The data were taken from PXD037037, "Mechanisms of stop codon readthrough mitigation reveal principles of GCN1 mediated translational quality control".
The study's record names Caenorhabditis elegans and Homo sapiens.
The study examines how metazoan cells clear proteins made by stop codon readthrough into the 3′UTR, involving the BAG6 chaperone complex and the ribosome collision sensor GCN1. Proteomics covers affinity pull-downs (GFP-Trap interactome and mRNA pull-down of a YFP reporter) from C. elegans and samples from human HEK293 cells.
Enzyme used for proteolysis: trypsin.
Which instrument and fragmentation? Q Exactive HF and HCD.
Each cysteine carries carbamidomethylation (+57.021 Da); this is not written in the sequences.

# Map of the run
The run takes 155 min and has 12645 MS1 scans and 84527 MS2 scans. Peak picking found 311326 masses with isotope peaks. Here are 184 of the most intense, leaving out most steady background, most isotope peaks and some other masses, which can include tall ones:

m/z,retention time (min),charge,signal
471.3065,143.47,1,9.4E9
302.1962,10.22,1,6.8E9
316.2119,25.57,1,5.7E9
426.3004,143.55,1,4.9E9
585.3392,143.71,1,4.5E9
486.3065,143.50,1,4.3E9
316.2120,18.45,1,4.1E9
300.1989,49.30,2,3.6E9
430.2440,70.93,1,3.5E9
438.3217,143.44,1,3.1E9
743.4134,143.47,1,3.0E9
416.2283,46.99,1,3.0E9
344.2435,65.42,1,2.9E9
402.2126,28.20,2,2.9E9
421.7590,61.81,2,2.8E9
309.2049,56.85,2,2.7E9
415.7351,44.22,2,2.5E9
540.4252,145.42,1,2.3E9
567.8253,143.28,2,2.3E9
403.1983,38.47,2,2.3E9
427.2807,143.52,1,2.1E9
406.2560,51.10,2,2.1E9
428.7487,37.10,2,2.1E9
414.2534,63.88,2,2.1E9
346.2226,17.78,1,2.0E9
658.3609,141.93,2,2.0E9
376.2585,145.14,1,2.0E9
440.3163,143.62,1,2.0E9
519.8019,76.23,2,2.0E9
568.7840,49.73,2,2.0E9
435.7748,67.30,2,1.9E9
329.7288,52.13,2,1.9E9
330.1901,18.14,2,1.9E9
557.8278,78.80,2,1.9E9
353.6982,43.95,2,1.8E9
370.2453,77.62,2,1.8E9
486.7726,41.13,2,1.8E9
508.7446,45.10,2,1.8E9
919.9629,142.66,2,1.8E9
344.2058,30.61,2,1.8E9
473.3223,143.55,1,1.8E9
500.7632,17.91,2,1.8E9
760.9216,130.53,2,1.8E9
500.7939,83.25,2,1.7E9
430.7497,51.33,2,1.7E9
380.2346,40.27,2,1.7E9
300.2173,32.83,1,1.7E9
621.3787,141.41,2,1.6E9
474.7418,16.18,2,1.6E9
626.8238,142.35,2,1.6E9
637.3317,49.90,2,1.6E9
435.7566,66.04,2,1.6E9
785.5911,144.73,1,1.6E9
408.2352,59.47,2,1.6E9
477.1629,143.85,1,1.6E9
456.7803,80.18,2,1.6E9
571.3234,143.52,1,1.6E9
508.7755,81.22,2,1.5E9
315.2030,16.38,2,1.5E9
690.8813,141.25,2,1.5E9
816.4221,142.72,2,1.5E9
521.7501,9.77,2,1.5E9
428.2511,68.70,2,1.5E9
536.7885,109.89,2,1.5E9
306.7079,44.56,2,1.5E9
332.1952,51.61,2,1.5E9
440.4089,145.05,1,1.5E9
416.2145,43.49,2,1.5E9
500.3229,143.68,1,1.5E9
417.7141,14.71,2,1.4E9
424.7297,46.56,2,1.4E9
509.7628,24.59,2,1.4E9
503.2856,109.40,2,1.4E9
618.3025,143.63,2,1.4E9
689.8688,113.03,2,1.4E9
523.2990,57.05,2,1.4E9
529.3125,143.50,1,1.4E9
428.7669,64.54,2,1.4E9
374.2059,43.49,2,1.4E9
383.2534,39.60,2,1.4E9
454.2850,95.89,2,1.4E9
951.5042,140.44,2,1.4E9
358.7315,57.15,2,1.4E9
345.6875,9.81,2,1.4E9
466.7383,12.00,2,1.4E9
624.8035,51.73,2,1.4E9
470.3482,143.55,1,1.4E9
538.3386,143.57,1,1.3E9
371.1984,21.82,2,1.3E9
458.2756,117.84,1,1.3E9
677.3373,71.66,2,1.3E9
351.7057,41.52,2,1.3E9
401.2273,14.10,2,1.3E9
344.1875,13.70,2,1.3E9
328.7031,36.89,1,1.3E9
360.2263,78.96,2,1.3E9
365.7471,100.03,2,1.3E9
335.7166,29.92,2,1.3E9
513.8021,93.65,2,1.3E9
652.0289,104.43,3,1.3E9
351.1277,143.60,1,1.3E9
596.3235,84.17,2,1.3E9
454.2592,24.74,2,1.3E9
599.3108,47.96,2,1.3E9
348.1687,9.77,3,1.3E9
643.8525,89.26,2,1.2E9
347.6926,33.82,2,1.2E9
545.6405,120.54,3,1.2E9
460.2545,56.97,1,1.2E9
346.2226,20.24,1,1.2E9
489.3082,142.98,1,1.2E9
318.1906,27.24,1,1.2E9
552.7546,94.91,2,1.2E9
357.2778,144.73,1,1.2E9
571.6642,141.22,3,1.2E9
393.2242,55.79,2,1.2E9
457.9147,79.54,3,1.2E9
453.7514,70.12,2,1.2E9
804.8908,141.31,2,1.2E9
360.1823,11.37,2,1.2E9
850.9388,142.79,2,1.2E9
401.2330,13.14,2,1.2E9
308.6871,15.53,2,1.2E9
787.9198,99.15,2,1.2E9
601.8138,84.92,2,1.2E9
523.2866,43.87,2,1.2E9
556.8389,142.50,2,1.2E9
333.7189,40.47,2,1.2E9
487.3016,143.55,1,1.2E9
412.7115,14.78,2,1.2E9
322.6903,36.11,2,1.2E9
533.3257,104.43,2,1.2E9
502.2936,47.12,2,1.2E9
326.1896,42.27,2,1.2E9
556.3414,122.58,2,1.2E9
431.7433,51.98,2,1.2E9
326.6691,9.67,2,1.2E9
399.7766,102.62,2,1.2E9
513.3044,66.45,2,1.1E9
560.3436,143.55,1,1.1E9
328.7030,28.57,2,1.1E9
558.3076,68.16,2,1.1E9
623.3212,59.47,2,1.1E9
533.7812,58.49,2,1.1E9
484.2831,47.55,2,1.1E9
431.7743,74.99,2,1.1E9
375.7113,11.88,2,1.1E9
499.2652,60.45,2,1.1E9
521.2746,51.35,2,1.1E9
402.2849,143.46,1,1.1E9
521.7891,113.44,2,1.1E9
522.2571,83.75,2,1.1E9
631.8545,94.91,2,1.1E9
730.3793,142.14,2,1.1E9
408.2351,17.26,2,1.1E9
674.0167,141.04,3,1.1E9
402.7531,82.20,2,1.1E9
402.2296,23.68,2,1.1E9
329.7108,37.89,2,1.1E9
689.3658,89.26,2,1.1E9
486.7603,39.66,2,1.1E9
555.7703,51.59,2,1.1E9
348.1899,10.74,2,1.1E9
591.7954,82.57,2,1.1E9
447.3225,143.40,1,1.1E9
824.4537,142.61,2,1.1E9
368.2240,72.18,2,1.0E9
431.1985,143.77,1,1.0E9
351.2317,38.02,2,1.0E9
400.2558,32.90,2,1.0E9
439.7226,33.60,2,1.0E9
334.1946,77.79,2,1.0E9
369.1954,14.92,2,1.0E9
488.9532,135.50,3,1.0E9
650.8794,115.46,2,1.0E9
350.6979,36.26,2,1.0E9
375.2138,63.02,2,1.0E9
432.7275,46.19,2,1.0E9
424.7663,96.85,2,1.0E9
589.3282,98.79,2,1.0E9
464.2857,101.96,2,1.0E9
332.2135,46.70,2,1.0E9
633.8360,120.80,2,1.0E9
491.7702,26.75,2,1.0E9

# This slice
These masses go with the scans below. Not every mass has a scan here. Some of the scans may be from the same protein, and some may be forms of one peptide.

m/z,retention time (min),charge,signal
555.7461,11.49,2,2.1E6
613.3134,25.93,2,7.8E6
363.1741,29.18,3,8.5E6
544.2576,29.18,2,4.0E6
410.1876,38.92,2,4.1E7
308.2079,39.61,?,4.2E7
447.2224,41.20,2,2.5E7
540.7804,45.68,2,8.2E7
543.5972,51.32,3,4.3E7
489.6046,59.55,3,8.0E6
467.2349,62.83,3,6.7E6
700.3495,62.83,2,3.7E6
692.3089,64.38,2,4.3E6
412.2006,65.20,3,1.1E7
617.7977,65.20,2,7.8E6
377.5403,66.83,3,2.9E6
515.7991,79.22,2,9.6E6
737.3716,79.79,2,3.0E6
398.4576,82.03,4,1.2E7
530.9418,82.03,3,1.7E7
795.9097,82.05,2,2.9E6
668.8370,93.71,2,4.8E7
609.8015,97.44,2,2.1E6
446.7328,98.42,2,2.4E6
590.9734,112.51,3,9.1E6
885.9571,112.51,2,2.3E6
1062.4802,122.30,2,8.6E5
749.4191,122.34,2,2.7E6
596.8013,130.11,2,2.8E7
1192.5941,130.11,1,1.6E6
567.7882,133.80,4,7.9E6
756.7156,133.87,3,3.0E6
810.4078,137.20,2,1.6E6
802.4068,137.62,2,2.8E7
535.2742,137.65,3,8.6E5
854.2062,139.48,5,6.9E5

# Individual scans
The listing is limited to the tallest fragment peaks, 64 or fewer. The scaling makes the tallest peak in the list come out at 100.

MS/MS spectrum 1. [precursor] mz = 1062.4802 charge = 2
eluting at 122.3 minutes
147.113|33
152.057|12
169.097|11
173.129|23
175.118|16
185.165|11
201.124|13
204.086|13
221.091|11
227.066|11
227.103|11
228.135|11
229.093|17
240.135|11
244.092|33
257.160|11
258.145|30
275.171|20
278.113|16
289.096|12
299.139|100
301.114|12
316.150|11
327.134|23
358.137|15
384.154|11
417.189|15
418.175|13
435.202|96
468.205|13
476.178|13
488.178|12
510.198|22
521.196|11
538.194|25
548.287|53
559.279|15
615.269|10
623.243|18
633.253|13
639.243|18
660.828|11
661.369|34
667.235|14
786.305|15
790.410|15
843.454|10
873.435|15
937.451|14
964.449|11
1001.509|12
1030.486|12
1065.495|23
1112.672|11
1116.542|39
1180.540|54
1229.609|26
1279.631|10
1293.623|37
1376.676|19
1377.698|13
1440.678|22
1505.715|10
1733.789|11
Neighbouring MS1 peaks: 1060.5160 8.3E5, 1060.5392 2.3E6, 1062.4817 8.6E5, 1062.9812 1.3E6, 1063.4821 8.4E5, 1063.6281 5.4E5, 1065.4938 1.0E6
Peak assignments:
y1 147.11
internal YG 221.09
internal GGN 229.09
internal NE 244.09
y2-18 257.16
y2-17 258.15
y2 275.17
internal YGG 278.11
internal CQ 289.10
a2 299.14
internal GNE 301.11
b2 327.13
internal GGNE 358.14
b3 384.15
y3-18 417.19
y3-17 418.18
y3 435.20
b5-17 538.19
y4 548.29
y5 661.37
b6-17 667.24
y6 790.41
y7 937.45
y8-64 1001.51
y8 1065.50
y9-64 1116.54
y9 1180.54
y10 1293.62
y11 1440.68
Matches:
* YYGGNEFIDQM(+15.99)ELLCQK 99%

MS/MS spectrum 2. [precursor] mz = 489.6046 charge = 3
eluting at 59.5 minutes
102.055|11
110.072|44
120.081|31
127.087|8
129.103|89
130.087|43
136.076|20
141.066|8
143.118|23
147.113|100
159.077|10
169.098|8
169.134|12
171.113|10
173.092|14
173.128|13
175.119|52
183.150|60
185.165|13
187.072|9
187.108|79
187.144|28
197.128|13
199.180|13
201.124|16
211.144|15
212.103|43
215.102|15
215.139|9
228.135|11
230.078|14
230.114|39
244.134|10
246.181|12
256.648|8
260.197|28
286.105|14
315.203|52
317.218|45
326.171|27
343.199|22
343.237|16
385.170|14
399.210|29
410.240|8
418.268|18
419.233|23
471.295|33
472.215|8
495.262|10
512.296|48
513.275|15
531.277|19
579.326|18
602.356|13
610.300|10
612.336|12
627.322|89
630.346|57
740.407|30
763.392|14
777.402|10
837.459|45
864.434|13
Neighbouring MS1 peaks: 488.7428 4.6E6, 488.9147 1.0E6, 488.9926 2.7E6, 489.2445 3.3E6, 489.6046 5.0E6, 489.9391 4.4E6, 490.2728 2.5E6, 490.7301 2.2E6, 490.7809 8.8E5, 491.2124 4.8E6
Peak assignments:
immonium H 110.07
y1 175.12
b2-17 211.14
y4^2 256.65
a3 315.20
b3-17 326.17
b3 343.20
y3 399.21
y7^2 419.23
y4 512.30
b5 531.28
a6 602.36
y5-17 610.30
b6-18 612.34
y5 627.32
b6 630.35
y6 740.41
y7 837.46
Matches:
* KVDSTVPIDISHR 99%

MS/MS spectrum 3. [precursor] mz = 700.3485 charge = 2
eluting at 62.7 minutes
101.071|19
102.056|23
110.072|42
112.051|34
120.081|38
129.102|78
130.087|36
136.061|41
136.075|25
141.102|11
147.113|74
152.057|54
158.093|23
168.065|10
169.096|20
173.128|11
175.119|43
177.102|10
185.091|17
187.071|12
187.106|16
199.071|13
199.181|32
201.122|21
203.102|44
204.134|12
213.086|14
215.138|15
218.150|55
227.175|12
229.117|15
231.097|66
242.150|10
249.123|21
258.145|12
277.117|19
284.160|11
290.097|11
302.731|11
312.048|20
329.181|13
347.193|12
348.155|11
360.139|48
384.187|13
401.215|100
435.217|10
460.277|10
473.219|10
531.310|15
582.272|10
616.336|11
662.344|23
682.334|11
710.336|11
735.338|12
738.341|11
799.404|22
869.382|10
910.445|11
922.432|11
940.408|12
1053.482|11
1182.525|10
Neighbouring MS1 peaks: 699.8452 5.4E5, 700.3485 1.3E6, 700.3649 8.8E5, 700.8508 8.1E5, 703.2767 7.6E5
Peak assignments:
immonium Q 101.07
immonium E 102.06
immonium H 110.07
y1-18 129.10
y1-17 130.09
y1 147.11
y2-17 201.12
a2 203.10
b2-18 213.09
y2 218.15
b2 231.10
y3-18 329.18
y3 347.19
b3 360.14
y4 460.28
b4 473.22
y5 531.31
y6 662.34
b6 738.34
y7 799.40
b7 869.38
y8-17 910.45
b8 940.41
b10 1182.53
Matches:
* TEELQHMALEAK 99%

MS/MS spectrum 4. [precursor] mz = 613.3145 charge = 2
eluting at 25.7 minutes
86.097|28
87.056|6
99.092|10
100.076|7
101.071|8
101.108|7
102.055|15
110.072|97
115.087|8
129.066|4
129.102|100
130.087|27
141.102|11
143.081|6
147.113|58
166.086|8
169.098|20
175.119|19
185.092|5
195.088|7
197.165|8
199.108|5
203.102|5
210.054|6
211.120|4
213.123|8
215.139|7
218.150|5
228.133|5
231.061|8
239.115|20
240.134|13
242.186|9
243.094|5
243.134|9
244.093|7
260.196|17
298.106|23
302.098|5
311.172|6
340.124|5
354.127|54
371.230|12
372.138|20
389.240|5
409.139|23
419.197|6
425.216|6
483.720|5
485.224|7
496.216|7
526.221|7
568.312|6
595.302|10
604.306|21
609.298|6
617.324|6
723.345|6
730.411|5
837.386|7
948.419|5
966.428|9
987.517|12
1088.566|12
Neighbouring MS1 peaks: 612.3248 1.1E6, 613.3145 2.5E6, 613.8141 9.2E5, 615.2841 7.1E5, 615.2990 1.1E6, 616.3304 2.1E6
Peak assignments:
immonium L/I 86.10
immonium N 87.06
immonium Q 101.07
immonium K 101.11
immonium E 102.06
immonium H 110.07
y1-18 129.10
y1-17 130.09
y1 147.11
a2 211.12
internal EL-28 215.14
internal LN 228.13
b2 239.12
y2-18 242.19
internal EL 243.13
internal NE 244.09
y2 260.20
y3-18 371.23
y3 389.24
b7^2 419.20
b8^2 483.72
b4 496.22
precursor-18^2 604.31
b5 609.30
y5 617.32
b6 723.35
y6 730.41
b7 837.39
b8-18 948.42
b8 966.43
y8 987.52
y9 1088.57
Matches:
* HTEQLNNELK 99%

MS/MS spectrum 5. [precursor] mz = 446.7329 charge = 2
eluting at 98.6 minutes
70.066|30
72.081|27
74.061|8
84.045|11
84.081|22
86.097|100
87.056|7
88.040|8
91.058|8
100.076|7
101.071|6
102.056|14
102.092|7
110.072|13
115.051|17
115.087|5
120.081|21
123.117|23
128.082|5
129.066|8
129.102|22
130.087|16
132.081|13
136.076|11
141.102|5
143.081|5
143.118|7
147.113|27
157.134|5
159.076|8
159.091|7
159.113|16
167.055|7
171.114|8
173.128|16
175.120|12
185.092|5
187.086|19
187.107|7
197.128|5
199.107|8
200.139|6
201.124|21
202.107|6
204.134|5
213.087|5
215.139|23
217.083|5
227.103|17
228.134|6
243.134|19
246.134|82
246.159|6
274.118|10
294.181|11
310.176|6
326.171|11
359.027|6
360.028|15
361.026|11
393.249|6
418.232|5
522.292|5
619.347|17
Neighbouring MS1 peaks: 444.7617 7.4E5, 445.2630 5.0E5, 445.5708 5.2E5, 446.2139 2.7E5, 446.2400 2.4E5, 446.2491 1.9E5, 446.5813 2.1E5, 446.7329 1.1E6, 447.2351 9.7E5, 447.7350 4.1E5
Peak assignments:
immonium P 70.07
immonium V 72.08
immonium E-18 84.05
immonium K-17 84.08
immonium E 102.06
immonium F 120.08
y1-18 129.10
y1-17 130.09
y1 147.11
immonium W 159.09
b2 274.12
y2 294.18
y5^2 310.18
internal PEV 326.17
y3 393.25
y4 522.29
y5 619.35
Matches:
* SWPEVFK 98%

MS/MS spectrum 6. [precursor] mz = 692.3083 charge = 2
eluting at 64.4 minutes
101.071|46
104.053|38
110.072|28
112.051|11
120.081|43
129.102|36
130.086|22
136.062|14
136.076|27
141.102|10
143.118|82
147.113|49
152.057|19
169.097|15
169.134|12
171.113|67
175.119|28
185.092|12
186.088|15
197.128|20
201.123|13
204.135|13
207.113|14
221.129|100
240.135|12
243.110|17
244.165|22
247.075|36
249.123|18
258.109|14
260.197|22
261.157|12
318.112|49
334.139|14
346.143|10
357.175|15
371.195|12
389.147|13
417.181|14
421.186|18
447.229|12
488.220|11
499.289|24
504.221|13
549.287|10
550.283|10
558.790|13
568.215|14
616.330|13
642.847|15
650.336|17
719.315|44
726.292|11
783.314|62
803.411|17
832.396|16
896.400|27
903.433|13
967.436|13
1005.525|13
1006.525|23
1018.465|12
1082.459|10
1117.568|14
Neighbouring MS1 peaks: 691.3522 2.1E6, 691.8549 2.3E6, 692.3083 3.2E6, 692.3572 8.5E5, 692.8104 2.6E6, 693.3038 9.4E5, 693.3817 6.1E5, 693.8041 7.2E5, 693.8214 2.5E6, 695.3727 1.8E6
Peak assignments:
immonium M 104.05
y1-18 129.10
y1-17 130.09
a2 143.12
y1 147.11
b2 171.11
y2 261.16
internal MDA 318.11
internal VMD 346.14
internal DALG 357.18
b4 417.18
y3 421.19
b5 488.22
y4-64 504.22
y7-64 719.32
y6 726.29
y7 783.31
y8-64 832.40
y8 896.40
y9-64 903.43
y9 967.44
y10-64 1018.47
y10 1082.46
Matches:
* AVMDALGSAM(+15.99)CNK 99%

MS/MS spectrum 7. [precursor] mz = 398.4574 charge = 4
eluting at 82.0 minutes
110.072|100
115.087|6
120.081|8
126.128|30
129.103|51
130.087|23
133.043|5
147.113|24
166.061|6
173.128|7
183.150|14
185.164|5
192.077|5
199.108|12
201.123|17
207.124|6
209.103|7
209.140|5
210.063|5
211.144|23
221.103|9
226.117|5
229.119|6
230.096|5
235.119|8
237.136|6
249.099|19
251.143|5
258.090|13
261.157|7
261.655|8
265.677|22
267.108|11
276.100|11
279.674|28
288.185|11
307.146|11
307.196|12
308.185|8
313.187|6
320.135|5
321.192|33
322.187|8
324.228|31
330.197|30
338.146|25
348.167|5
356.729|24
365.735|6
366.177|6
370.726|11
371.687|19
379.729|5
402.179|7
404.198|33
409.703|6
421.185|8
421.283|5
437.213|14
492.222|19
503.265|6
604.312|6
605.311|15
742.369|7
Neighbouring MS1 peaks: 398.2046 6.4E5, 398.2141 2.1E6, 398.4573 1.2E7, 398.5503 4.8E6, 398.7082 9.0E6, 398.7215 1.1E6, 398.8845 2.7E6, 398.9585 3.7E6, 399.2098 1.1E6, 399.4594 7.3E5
Peak assignments:
immonium H 110.07
y1-18 129.10
y1-17 130.09
immonium C(cam) 133.04
y1 147.11
y2 261.16
b3-18 320.14
internal LAH 322.19
b3 338.15
internal EHV-18 348.17
internal EHV 366.18
y6^2 371.69
y3 421.19
b4 437.21
y4 492.22
y5 605.31
y6 742.37
Matches:
* AEHVLDLAHIACNK 99%

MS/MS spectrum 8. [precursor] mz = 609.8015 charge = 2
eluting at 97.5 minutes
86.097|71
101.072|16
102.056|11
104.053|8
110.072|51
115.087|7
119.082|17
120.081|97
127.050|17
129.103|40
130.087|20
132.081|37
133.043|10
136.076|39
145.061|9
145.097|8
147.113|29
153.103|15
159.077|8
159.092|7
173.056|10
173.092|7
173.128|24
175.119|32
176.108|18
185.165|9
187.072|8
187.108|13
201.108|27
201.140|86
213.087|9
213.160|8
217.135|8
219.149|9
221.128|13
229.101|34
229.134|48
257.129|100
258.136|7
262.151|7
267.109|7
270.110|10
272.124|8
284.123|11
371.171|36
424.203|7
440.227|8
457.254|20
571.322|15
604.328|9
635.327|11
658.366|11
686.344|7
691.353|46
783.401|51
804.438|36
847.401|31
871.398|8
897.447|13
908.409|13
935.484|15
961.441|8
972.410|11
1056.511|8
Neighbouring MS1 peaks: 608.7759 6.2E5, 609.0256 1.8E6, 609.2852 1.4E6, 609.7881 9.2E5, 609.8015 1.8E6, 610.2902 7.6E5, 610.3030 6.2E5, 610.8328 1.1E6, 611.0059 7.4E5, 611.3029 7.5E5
Peak assignments:
immonium L/I 86.10
immonium Q 101.07
immonium M 104.05
immonium F 120.08
a2 159.08
y1 175.12
b2 187.07
b3 284.12
y4-17 440.23
y4 457.25
y5 604.33
y6 691.35
y7 804.44
y8 935.48
Matches:
* ADPMISFPGQR 99%

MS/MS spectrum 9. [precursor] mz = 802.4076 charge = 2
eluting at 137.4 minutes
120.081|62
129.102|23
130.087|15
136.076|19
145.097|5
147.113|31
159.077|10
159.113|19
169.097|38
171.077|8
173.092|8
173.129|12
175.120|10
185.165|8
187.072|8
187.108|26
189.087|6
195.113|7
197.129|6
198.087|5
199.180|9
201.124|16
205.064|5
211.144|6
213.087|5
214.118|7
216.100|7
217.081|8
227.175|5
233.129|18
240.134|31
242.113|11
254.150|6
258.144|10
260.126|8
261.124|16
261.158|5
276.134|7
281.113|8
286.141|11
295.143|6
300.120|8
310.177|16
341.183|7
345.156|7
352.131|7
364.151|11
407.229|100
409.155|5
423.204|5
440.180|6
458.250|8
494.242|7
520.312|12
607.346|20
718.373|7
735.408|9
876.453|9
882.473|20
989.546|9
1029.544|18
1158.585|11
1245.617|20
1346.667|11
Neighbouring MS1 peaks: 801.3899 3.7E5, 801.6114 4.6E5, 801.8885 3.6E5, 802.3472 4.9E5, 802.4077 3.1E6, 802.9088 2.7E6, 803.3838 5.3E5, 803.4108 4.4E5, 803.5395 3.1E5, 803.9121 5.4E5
Peak assignments:
immonium F 120.08
y1-18 129.10
y1-17 130.09
immonium Y 136.08
internal AT-28 145.10
y1 147.11
internal SA 159.08
a2 159.11
b2-18 169.10
internal TS-18 171.08
internal AT 173.09
internal SL-28 173.13
b2 187.11
internal TS 189.09
internal QS-18 198.09
internal SL 201.12
internal LP 211.14
internal QS 216.10
internal SE 217.08
internal PY-28 233.13
b3-18 240.13
internal SAT-18 242.11
b3 258.14
internal SAT 260.13
internal PY 261.12
internal FQ 276.13
internal FF 295.14
y2 310.18
b4-18 341.18
internal SEF 364.15
y3 407.23
internal FFQ 423.20
y4 520.31
y5 607.35
y6-17 718.37
y6 735.41
y7 882.47
y8 1029.54
y9 1158.59
y10 1245.62
y11 1346.67
Matches:
* VSATSEFFQSLPYK 99%

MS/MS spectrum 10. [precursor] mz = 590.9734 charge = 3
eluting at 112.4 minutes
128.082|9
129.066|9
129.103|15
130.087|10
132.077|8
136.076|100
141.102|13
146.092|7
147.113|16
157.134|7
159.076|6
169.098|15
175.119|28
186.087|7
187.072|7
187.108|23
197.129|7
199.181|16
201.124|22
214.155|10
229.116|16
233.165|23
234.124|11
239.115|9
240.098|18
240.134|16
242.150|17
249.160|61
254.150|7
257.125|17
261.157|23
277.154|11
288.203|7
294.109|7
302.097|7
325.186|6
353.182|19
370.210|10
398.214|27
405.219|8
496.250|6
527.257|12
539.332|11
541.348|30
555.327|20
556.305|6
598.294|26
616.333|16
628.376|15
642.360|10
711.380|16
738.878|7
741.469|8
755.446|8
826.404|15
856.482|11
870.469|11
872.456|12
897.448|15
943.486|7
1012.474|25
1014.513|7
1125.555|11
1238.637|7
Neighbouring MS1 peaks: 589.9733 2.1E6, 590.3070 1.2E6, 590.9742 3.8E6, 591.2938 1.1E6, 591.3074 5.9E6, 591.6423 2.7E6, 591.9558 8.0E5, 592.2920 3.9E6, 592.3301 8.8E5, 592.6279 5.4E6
Peak assignments:
y1-18 129.10
y1-17 130.09
immonium Y 136.08
y1 147.11
internal DA-28 159.08
internal DA 187.07
y2-17 187.11
internal LQ-28 214.16
internal LQ 242.15
a2 249.16
internal QQ 257.13
y3 261.16
b2 277.15
internal DAD 302.10
internal LQQ 370.21
y4 398.21
b3 405.22
y5 527.26
y6 598.29
y7 711.38
y14-18^2 738.88
y8 826.40
y9 897.45
y10 1012.47
y11 1125.56
y12 1238.64
Matches:
* YLQQLIDADLAEHGGK 99%

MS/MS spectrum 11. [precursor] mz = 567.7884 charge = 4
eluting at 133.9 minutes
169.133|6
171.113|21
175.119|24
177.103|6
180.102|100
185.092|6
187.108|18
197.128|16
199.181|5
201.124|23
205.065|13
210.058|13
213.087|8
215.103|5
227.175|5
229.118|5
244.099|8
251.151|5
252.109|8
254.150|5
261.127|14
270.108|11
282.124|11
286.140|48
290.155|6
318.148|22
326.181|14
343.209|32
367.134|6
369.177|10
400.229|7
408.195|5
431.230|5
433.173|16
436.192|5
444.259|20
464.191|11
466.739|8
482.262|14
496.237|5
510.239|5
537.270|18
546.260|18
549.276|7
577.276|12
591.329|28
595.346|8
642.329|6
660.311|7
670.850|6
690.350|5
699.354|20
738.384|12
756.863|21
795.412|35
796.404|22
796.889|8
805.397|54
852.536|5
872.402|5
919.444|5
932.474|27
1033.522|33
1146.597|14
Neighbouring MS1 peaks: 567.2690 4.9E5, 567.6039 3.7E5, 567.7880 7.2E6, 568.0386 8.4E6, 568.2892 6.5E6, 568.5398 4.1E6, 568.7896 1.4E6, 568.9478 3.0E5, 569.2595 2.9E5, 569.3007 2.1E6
Peak assignments:
internal GL 171.11
y1 175.12
internal PD-28 185.09
b2-64 197.13
internal LD-28 201.12
internal M(+15.99)G 205.07
internal PD 213.09
internal LD 229.12
internal HL 251.15
internal GGH 252.11
b3-64 254.15
b2 261.13
internal PDG 270.11
internal GLD 286.14
a3 290.16
b3 318.15
y3-17 326.18
y3 343.21
internal DGGH 367.13
b4 431.23
internal M(+15.99)GLD 433.17
y4 444.26
internal PDGGH 464.19
y8^2 466.74
b5-64 482.26
y15^3 537.27
b5 546.26
internal PDGGHL 577.28
y5 591.33
b6-64 595.35
y11^2 642.33
y12^2 670.85
y13-18^2 690.35
y13^2 699.35
y6 738.38
y14^2 756.86
y7 795.41
y15-18^2 796.40
y15-17^2 796.89
y15^2 805.40
y17^2 919.44
y8 932.47
y9 1033.52
y10 1146.60
Matches:
* IM(+15.99)GLDLPDGGHLTHGFFTPAR 99%

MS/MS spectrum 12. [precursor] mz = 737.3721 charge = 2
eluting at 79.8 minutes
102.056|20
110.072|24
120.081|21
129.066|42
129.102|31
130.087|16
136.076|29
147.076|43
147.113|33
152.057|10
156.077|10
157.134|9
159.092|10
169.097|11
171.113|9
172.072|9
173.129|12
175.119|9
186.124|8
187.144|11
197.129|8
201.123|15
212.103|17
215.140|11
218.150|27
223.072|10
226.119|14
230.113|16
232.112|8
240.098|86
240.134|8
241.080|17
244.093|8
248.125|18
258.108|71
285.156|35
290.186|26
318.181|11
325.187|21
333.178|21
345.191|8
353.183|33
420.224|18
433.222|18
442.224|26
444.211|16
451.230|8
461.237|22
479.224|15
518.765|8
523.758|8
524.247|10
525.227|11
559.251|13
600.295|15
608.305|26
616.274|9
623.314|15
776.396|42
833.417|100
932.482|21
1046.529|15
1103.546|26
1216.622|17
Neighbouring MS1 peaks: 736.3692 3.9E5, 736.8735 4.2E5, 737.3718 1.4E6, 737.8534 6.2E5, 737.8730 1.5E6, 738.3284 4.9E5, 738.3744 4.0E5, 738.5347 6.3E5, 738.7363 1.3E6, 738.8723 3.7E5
Peak assignments:
a1 102.06
immonium F 120.08
y1-18 129.10
y1-17 130.09
y1 147.11
internal PA 169.10
internal LG 171.11
internal GN 172.07
y2-17 201.12
y2 218.15
internal GPA 226.12
a2 230.11
b2-18 240.10
b2-17 241.08
internal QD 244.09
b2 258.11
internal LGN 285.16
internal VGPA 325.19
y3 333.18
b3-18 353.18
y4-17 444.21
y4 461.24
b5-18 524.25
b5-17 525.23
internal PAFQD 559.25
y5 608.31
b6-18 623.31
y7 776.40
y8 833.42
y9 932.48
y10 1046.53
y11 1103.55
y12 1216.62
Matches:
* EQLGNVGPAFQDAK 99%

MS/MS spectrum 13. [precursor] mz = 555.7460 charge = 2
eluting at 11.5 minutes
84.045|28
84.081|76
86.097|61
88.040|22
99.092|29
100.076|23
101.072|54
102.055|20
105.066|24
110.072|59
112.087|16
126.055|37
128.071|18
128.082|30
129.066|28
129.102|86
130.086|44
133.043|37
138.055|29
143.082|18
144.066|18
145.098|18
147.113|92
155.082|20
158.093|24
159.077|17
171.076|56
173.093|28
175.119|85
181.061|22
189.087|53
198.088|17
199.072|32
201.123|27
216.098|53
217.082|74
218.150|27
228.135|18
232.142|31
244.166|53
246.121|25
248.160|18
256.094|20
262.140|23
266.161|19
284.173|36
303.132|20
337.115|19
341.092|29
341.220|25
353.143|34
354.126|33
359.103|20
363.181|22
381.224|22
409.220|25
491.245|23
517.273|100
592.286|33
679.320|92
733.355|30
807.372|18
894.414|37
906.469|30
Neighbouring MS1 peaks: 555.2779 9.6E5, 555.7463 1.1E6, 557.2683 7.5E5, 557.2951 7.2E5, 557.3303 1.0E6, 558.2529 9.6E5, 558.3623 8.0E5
Peak assignments:
immonium Q-17 84.05
immonium D 88.04
immonium Q 101.07
immonium R-17 112.09
y1-17 158.09
y1 175.12
a2 189.09
b2-18 199.07
b2 217.08
y2 232.14
internal SQS 303.13
y3 363.18
y4 491.25
y5 592.29
y6 679.32
y7 807.37
y8 894.41
Matches:
* TDSQSTQMGR 99%

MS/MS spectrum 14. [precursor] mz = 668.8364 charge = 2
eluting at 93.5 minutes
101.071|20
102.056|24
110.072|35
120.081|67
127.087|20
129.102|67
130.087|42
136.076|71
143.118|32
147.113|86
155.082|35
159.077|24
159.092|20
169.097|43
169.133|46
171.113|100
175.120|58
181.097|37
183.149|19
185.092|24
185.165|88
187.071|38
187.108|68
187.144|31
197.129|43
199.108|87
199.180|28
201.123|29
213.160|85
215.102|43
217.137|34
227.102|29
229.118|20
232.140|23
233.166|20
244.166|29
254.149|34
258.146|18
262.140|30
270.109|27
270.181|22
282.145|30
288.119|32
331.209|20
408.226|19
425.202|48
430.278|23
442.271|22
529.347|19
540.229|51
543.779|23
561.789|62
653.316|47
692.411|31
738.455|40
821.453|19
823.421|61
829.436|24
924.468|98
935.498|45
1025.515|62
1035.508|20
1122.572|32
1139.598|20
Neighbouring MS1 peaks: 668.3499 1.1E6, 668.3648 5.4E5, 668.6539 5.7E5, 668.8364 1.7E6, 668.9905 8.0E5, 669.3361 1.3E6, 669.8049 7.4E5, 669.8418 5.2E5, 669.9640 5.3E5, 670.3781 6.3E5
Peak assignments:
y1-18 129.10
y1-17 130.09
immonium Y 136.08
y1 147.11
a2 187.11
b2 215.10
y2 262.14
y3 425.20
y4 540.23
y10^2 561.79
y5 653.32
y7 823.42
y8 924.47
y9 1025.52
y10 1122.57
Matches:
* VDPTTGLIDYDK 99%

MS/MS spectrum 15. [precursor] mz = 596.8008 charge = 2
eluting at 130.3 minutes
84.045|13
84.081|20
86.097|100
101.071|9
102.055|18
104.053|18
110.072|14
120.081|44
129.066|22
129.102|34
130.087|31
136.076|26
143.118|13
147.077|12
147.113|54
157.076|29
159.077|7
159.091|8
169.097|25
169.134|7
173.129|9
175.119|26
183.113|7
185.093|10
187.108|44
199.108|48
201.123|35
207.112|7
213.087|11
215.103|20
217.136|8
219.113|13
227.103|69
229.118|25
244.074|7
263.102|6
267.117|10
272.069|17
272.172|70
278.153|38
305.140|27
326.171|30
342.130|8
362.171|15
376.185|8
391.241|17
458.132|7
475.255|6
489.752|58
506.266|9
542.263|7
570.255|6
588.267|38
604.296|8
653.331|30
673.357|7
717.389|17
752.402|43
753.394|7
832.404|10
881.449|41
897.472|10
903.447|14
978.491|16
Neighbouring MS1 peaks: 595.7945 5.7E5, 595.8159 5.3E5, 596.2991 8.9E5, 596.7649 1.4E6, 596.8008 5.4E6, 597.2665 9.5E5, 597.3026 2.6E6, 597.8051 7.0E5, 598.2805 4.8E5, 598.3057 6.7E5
Peak assignments:
immonium E-18 84.05
immonium K-17 84.08
immonium L/I 86.10
immonium E 102.06
immonium M 104.05
immonium F 120.08
y1-18 129.10
y1-17 130.09
y1 147.11
a2 187.11
b2 215.10
y2 278.15
internal PEV 326.17
internal DPE 342.13
internal VFD 362.17
internal EVF 376.19
y3 391.24
internal VFDI 475.26
y8^2 489.75
y4 506.27
internal PEVFD 588.27
y5 653.33
y6 752.40
y7 881.45
y8 978.49
Matches:
* VDPEVFDIMK 99%

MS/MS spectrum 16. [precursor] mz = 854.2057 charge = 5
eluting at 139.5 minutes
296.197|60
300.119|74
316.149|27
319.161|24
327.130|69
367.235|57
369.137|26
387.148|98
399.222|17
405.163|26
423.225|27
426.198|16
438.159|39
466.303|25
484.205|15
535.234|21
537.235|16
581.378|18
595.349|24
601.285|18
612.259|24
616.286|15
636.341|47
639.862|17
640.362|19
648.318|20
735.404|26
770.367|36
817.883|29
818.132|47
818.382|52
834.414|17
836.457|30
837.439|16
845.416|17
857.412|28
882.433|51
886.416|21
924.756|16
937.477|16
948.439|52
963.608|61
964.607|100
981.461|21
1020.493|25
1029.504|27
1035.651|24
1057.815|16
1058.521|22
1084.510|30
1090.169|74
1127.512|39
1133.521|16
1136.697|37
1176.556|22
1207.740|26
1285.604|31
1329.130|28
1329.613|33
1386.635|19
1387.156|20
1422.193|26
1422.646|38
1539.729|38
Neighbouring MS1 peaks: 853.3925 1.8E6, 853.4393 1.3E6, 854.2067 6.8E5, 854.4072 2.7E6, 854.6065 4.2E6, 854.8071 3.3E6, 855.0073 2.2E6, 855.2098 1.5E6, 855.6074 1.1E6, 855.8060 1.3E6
Peak assignments:
internal PVV 296.20
b3-18 300.12
y6-17^2 316.15
y3 319.16
internal PND 327.13
internal PVVA 367.24
b4-18 387.15
internal VAVE 399.22
b4 405.16
internal PNDV 426.20
internal PVVAV 466.30
b5-18 484.21
y5 535.23
b6 601.29
internal PNDVAD 612.26
y6 648.32
y13^2 770.37
y14^2 834.41
y22^3 857.41
y8 882.43
y23^3 886.42
y24^3 924.76
y25^3 948.44
y26^3 981.46
y9 1029.50
y28^3 1057.82
y29^3 1090.17
y10 1176.56
y22^2 1285.60
y23^2 1329.13
y24^2 1386.64
y13 1539.73
Matches:
* (+42.01)-TSSSPVVAVEPNDVADSPGHETYFAKPEHFFPHLTDDGK 90%

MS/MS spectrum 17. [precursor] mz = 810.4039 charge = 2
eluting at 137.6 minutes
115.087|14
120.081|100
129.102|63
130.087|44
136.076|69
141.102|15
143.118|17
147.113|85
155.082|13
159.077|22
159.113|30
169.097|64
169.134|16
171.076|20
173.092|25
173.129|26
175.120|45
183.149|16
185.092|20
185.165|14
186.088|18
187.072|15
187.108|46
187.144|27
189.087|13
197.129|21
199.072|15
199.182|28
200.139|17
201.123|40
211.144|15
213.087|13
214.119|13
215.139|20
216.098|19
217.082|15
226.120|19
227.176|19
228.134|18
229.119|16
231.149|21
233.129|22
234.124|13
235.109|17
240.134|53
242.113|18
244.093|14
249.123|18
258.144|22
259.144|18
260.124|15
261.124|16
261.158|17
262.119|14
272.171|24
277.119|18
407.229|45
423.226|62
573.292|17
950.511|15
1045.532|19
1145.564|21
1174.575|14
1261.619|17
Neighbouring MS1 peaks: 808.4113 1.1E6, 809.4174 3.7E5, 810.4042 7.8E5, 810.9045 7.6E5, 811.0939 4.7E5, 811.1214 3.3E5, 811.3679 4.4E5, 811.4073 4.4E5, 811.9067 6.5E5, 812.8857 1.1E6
Compared with scan 9, the neutral mass is about 15.99 Da heavier. Shared peaks include that scan's b2, b3 and y1. Moved by the same mass: scan 9's y3 to 423.23, y8 to 1045.53, y9 to 1174.58, y10 to 1261.62.
Peak assignments:
immonium F 120.08
y1-18 129.10
y1-17 130.09
immonium Y 136.08
y1 147.11
a2 159.11
b2-18 169.10
b2 187.11
b3-18 240.13
internal SAT-18 242.11
b3 258.14
internal SAT 260.12
y3 423.23
y8 1045.53
y9 1174.58
y10 1261.62
Matches:
* VSATSEFFQSLP(+15.99)YK 65%

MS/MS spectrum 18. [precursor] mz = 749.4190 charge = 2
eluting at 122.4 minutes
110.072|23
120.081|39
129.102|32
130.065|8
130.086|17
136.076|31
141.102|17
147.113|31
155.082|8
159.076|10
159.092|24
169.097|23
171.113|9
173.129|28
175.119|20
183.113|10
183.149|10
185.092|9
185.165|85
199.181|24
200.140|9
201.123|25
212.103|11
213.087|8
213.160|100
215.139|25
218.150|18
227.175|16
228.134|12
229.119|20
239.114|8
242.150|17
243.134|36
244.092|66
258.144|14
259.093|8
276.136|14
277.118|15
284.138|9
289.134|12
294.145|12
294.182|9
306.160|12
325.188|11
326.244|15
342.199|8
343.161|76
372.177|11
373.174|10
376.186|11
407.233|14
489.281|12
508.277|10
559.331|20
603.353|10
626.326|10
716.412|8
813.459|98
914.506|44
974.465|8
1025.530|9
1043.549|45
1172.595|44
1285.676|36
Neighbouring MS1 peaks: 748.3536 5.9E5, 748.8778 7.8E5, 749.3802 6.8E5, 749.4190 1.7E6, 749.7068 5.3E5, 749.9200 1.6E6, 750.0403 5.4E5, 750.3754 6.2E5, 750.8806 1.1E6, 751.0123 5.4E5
Peak assignments:
y1 175.12
a2 185.17
b2 213.16
internal PNL 325.19
b3 326.24
internal LEE 372.18
y7^2 407.23
y4 489.28
y6 716.41
y7 813.46
y8 914.51
y9-18 1025.53
y9 1043.55
y10 1172.60
y11 1285.68
Matches:
* VLLEETPNLLNSR 99%

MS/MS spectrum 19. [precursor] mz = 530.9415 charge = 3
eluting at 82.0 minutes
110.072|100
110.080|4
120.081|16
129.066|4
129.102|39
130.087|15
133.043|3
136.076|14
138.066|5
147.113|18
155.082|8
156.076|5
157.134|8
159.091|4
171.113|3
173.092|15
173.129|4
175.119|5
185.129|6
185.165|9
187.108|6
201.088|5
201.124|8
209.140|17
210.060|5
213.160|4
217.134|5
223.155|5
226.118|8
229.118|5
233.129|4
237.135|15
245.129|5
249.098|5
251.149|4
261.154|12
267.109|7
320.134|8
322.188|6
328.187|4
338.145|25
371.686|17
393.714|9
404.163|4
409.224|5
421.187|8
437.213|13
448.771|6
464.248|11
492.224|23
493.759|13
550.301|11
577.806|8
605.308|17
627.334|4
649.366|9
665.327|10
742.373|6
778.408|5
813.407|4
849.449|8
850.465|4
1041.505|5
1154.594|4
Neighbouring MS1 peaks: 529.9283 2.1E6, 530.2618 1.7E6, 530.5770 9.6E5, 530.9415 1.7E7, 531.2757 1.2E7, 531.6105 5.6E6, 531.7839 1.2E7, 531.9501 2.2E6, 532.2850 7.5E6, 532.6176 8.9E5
The same neutral mass as scan 7, at another charge and at about the same time. Shared peaks include scan 7's b4, y1, y2, y3, y4, y5, y6 and y6^2.
Peak assignments:
immonium H 110.07
y1-18 129.10
y1-17 130.09
immonium C(cam) 133.04
y1 147.11
internal LA-28 157.13
a2 173.09
internal LA 185.13
internal VL-28 185.17
b2 201.09
internal LD-28 201.12
internal HV-28 209.14
internal VL 213.16
internal HI-28 223.16
internal LD 229.12
internal HV 237.14
internal EH-18 249.10
internal HI 251.15
y2 261.15
internal EH 267.11
b3-18 320.13
internal LAH 322.19
internal VLD 328.19
b3 338.15
y6^2 371.69
y3-17 404.16
y3 421.19
b4 437.21
y12^3 464.25
y4 492.22
b9^2 493.76
b5 550.30
y10^2 577.81
y5 605.31
y11^2 627.33
b6 665.33
y6 742.37
b7 778.41
y7 813.41
b8 849.45
y9 1041.51
y10 1154.59
Matches:
* AEHVLDLAHIACNK 99%

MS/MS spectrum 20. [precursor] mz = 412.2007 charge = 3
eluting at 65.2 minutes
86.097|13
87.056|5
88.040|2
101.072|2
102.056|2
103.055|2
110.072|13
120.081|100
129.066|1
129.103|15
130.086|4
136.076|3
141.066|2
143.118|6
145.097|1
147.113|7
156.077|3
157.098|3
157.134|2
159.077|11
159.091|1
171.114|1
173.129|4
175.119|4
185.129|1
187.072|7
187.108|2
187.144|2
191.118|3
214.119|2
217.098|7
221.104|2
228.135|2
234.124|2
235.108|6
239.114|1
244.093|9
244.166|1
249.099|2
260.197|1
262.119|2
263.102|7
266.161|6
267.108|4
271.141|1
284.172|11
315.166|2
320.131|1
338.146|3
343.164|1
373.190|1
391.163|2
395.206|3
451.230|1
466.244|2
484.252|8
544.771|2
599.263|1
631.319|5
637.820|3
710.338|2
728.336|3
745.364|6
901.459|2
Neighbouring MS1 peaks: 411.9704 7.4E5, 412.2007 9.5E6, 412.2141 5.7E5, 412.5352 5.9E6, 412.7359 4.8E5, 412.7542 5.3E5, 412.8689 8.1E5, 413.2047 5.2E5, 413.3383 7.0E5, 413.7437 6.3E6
Peak assignments:
immonium N 87.06
immonium D 88.04
internal AG-28 101.07
immonium E 102.06
immonium H 110.07
immonium F 120.08
internal AG 129.07
y1-18 129.10
y1-17 130.09
y1 147.11
internal GV 157.10
internal DA-28 159.08
internal DA 187.07
internal VN 214.12
internal AGV 228.14
internal NF-28 234.12
a2 235.11
internal EH-28 239.11
internal DAG 244.09
internal EH-18 249.10
internal NF 262.12
b2 263.10
y2-18 266.16
internal EH 267.11
internal GVN 271.14
y2 284.17
internal AEH 338.15
internal DAGV 343.16
y6^2 373.19
b4 391.16
y3-18 395.21
y8^2 451.23
y4-18 466.24
y4 484.25
y5 631.32
y6-17 728.34
y6 745.36
y8 901.46
Matches:
* FDAGVNFAEHK 99%

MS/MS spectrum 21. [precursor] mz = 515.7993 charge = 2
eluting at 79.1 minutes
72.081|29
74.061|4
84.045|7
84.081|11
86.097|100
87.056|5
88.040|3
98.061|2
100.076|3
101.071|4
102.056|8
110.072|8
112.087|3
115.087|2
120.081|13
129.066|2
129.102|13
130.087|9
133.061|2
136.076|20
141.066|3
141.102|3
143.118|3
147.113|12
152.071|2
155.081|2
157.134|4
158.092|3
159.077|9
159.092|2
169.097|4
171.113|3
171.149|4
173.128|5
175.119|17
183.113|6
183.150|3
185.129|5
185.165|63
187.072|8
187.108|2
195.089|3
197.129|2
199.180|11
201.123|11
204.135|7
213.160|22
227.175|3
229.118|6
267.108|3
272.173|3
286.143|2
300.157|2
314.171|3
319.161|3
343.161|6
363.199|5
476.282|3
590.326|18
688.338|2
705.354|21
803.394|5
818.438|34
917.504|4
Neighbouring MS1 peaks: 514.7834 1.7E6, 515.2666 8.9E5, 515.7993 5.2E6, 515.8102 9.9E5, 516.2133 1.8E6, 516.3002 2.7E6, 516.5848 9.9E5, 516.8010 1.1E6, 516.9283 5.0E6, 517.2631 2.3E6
Peak assignments:
immonium V 72.08
immonium T 74.06
immonium L/I 86.10
immonium N 87.06
immonium D 88.04
immonium R-17 112.09
y1-17 158.09
internal LS-28 173.13
y1 175.12
internal LS-18 183.11
a2 185.17
internal LS 201.12
b2 213.16
internal ID 229.12
internal IDN 343.16
y3 363.20
y4 476.28
y5 590.33
y6 705.35
y7 818.44
y8 917.50
Matches:
* LVIDNLSTR 99%

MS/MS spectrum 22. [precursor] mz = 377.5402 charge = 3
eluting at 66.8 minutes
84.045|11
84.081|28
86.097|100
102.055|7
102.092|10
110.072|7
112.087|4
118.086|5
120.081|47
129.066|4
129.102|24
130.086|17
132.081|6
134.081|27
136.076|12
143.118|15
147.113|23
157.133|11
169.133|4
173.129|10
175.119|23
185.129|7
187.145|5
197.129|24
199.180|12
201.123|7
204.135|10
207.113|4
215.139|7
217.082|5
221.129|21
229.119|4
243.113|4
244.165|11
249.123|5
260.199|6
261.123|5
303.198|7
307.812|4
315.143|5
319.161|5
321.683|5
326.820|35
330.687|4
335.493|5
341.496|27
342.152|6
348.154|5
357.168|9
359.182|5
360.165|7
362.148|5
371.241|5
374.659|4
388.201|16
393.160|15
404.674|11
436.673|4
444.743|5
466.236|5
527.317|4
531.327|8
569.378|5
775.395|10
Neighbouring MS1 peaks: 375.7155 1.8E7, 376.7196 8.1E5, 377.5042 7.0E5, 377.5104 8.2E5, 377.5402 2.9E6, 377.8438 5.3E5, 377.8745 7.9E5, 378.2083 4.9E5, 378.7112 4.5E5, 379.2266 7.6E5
Peak assignments:
immonium E-18 84.05
immonium K-17 84.08
immonium L/I 86.10
a1 102.06
immonium R-17 112.09
y1-18 129.10
y1-17 130.09
y1 147.11
a2 215.14
y5-18^2 321.68
y5^2 330.69
y6^2 388.20
y7^2 444.74
y4 531.33
y6 775.40
Matches:
* ELIDEIRDK 98%

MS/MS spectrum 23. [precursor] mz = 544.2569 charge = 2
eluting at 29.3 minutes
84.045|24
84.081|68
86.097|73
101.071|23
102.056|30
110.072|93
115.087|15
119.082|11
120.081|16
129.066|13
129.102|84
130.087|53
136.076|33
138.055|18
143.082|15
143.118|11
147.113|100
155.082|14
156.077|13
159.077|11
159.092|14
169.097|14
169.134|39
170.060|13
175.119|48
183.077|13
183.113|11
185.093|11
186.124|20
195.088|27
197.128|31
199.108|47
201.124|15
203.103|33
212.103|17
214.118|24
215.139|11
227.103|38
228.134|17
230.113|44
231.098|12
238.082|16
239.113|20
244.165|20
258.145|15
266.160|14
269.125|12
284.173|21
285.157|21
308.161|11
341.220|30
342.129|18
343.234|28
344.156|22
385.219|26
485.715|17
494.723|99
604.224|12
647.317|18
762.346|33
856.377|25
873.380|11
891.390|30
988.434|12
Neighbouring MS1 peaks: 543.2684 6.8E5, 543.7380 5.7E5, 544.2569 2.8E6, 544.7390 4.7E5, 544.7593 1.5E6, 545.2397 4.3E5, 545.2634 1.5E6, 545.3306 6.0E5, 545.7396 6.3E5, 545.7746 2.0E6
Peak assignments:
immonium E-18 84.05
immonium K-17 84.08
immonium E 102.06
immonium H 110.07
immonium F 120.08
y1-18 129.10
y1-17 130.09
y1 147.11
a2 169.13
b2 197.13
y2-18 266.16
y2 284.17
b3-18 308.16
internal PED 342.13
y3 385.22
y8-18^2 485.72
y8^2 494.72
internal PEDFD 604.22
y5 647.32
y6 762.35
y7-18 873.38
y7 891.39
y8 988.43
Matches:
* VPEDFDTHK 99%

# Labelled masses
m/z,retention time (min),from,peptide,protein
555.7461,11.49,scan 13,TDSQSTQMGR,ANK_REP_REGION domain-containing protein (A0A8S4SL88)
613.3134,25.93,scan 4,HTEQLNNELK,ogdh-2
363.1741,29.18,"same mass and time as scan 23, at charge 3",VPEDFDTHK,ogdh-2
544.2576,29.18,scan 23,VPEDFDTHK,ogdh-2
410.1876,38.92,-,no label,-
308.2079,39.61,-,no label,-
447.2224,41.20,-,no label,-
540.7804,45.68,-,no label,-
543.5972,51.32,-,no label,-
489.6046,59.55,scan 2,KVDSTVPIDISHR,ogdh-2
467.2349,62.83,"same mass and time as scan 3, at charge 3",TEELQHMALEAK,ANK_REP_REGION domain-containing protein (A0A8S4SL88)
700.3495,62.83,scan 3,TEELQHMALEAK,ANK_REP_REGION domain-containing protein (A0A8S4SL88)
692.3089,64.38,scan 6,AVMDALGSAM(+15.99)CNK,mel-32
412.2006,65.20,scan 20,FDAGVNFAEHK,ANK_REP_REGION domain-containing protein (A0A8S4SL88)
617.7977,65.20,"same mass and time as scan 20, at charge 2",FDAGVNFAEHK,ANK_REP_REGION domain-containing protein (A0A8S4SL88)
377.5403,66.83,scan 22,ELIDEIRDK,ANK_REP_REGION domain-containing protein (Q95QI6)
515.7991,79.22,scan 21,LVIDNLSTR,rsp-2
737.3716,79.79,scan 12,EQLGNVGPAFQDAK,unc-45
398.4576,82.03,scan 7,AEHVLDLAHIACNK,mel-32
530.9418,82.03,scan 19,AEHVLDLAHIACNK,mel-32
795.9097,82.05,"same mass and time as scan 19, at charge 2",AEHVLDLAHIACNK,mel-32
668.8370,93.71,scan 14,VDPTTGLIDYDK,mel-32
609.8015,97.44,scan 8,ADPMISFPGQR,unc-45
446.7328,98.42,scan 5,SWPEVFK,unc-45
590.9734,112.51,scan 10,YLQQLIDADLAEHGGK,Glycolipid transfer protein domain-containing protein (Q9BKS2)
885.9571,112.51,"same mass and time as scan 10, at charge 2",YLQQLIDADLAEHGGK,Glycolipid transfer protein domain-containing protein (Q9BKS2)
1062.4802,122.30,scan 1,YYGGNEFIDQM(+15.99)ELLCQK,mel-32
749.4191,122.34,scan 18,VLLEETPNLLNSR,ANK_REP_REGION domain-containing protein (Q95QI6)
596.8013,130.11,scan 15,VDPEVFDIMK,mel-32
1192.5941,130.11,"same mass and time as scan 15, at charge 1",VDPEVFDIMK,mel-32
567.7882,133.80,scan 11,IM(+15.99)GLDLPDGGHLTHGFFTPAR,mel-32
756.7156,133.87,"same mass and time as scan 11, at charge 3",IM(+15.99)GLDLPDGGHLTHGFFTPAR,mel-32
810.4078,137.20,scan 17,VSATSEFFQSLP(+15.99)YK (uncertain),"mel-32, if the peptide is right"
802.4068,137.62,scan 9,VSATSEFFQSLPYK,mel-32
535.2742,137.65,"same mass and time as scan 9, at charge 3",VSATSEFFQSLPYK,mel-32
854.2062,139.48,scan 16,(+42.01)-TSSSPVVAVEPNDVADSPGHETYFAKPEHFFPHLTDDGK,Glycolipid transfer protein domain-containing protein (Q9BKS2)

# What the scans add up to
- Scans 1, 6, 7, 9, 11, 14, 15 and 19: 7 peptides of Serine hydroxymethyltransferase (mel-32, P50432). These scans cover residues 55-64, 86-98, 108-124, 164-184, 186-211 and 398-411 of its 507 residues. Scan 17 may belong here too.
- Scans 2, 4 and 23: 3 peptides of Probable 2-oxoadipate dehydrogenase complex component E1 homolog (ogdh-2, Q23629). These scans cover residues 474-496 and 531-539 of its 911 residues.
- Scans 3, 13 and 20: 3 peptides of ANK_REP_REGION domain-containing protein (CELE_T07C4.3, A0A8S4SL88). These scans cover residues 2-11, 349-359 and 616-627 of its 651 residues.
- Scans 5, 8 and 12: 3 peptides of UNC-45 (unc-45, G5EG62). These scans cover residues 92-105, 718-728 and 862-868 of its 961 residues.
- Scans 10 and 16: 2 peptides of Glycolipid transfer protein domain-containing protein (CELE_Y82E9BR.14, Q9BKS2). These scans cover residues 2-40 and 91-106 of its 231 residues.
- Scans 18 and 22: 2 peptides of ANK_REP_REGION domain-containing protein (CELE_F26F4.12, Q95QI6). These scans cover residues 31-39 and 84-96 of its 231 residues.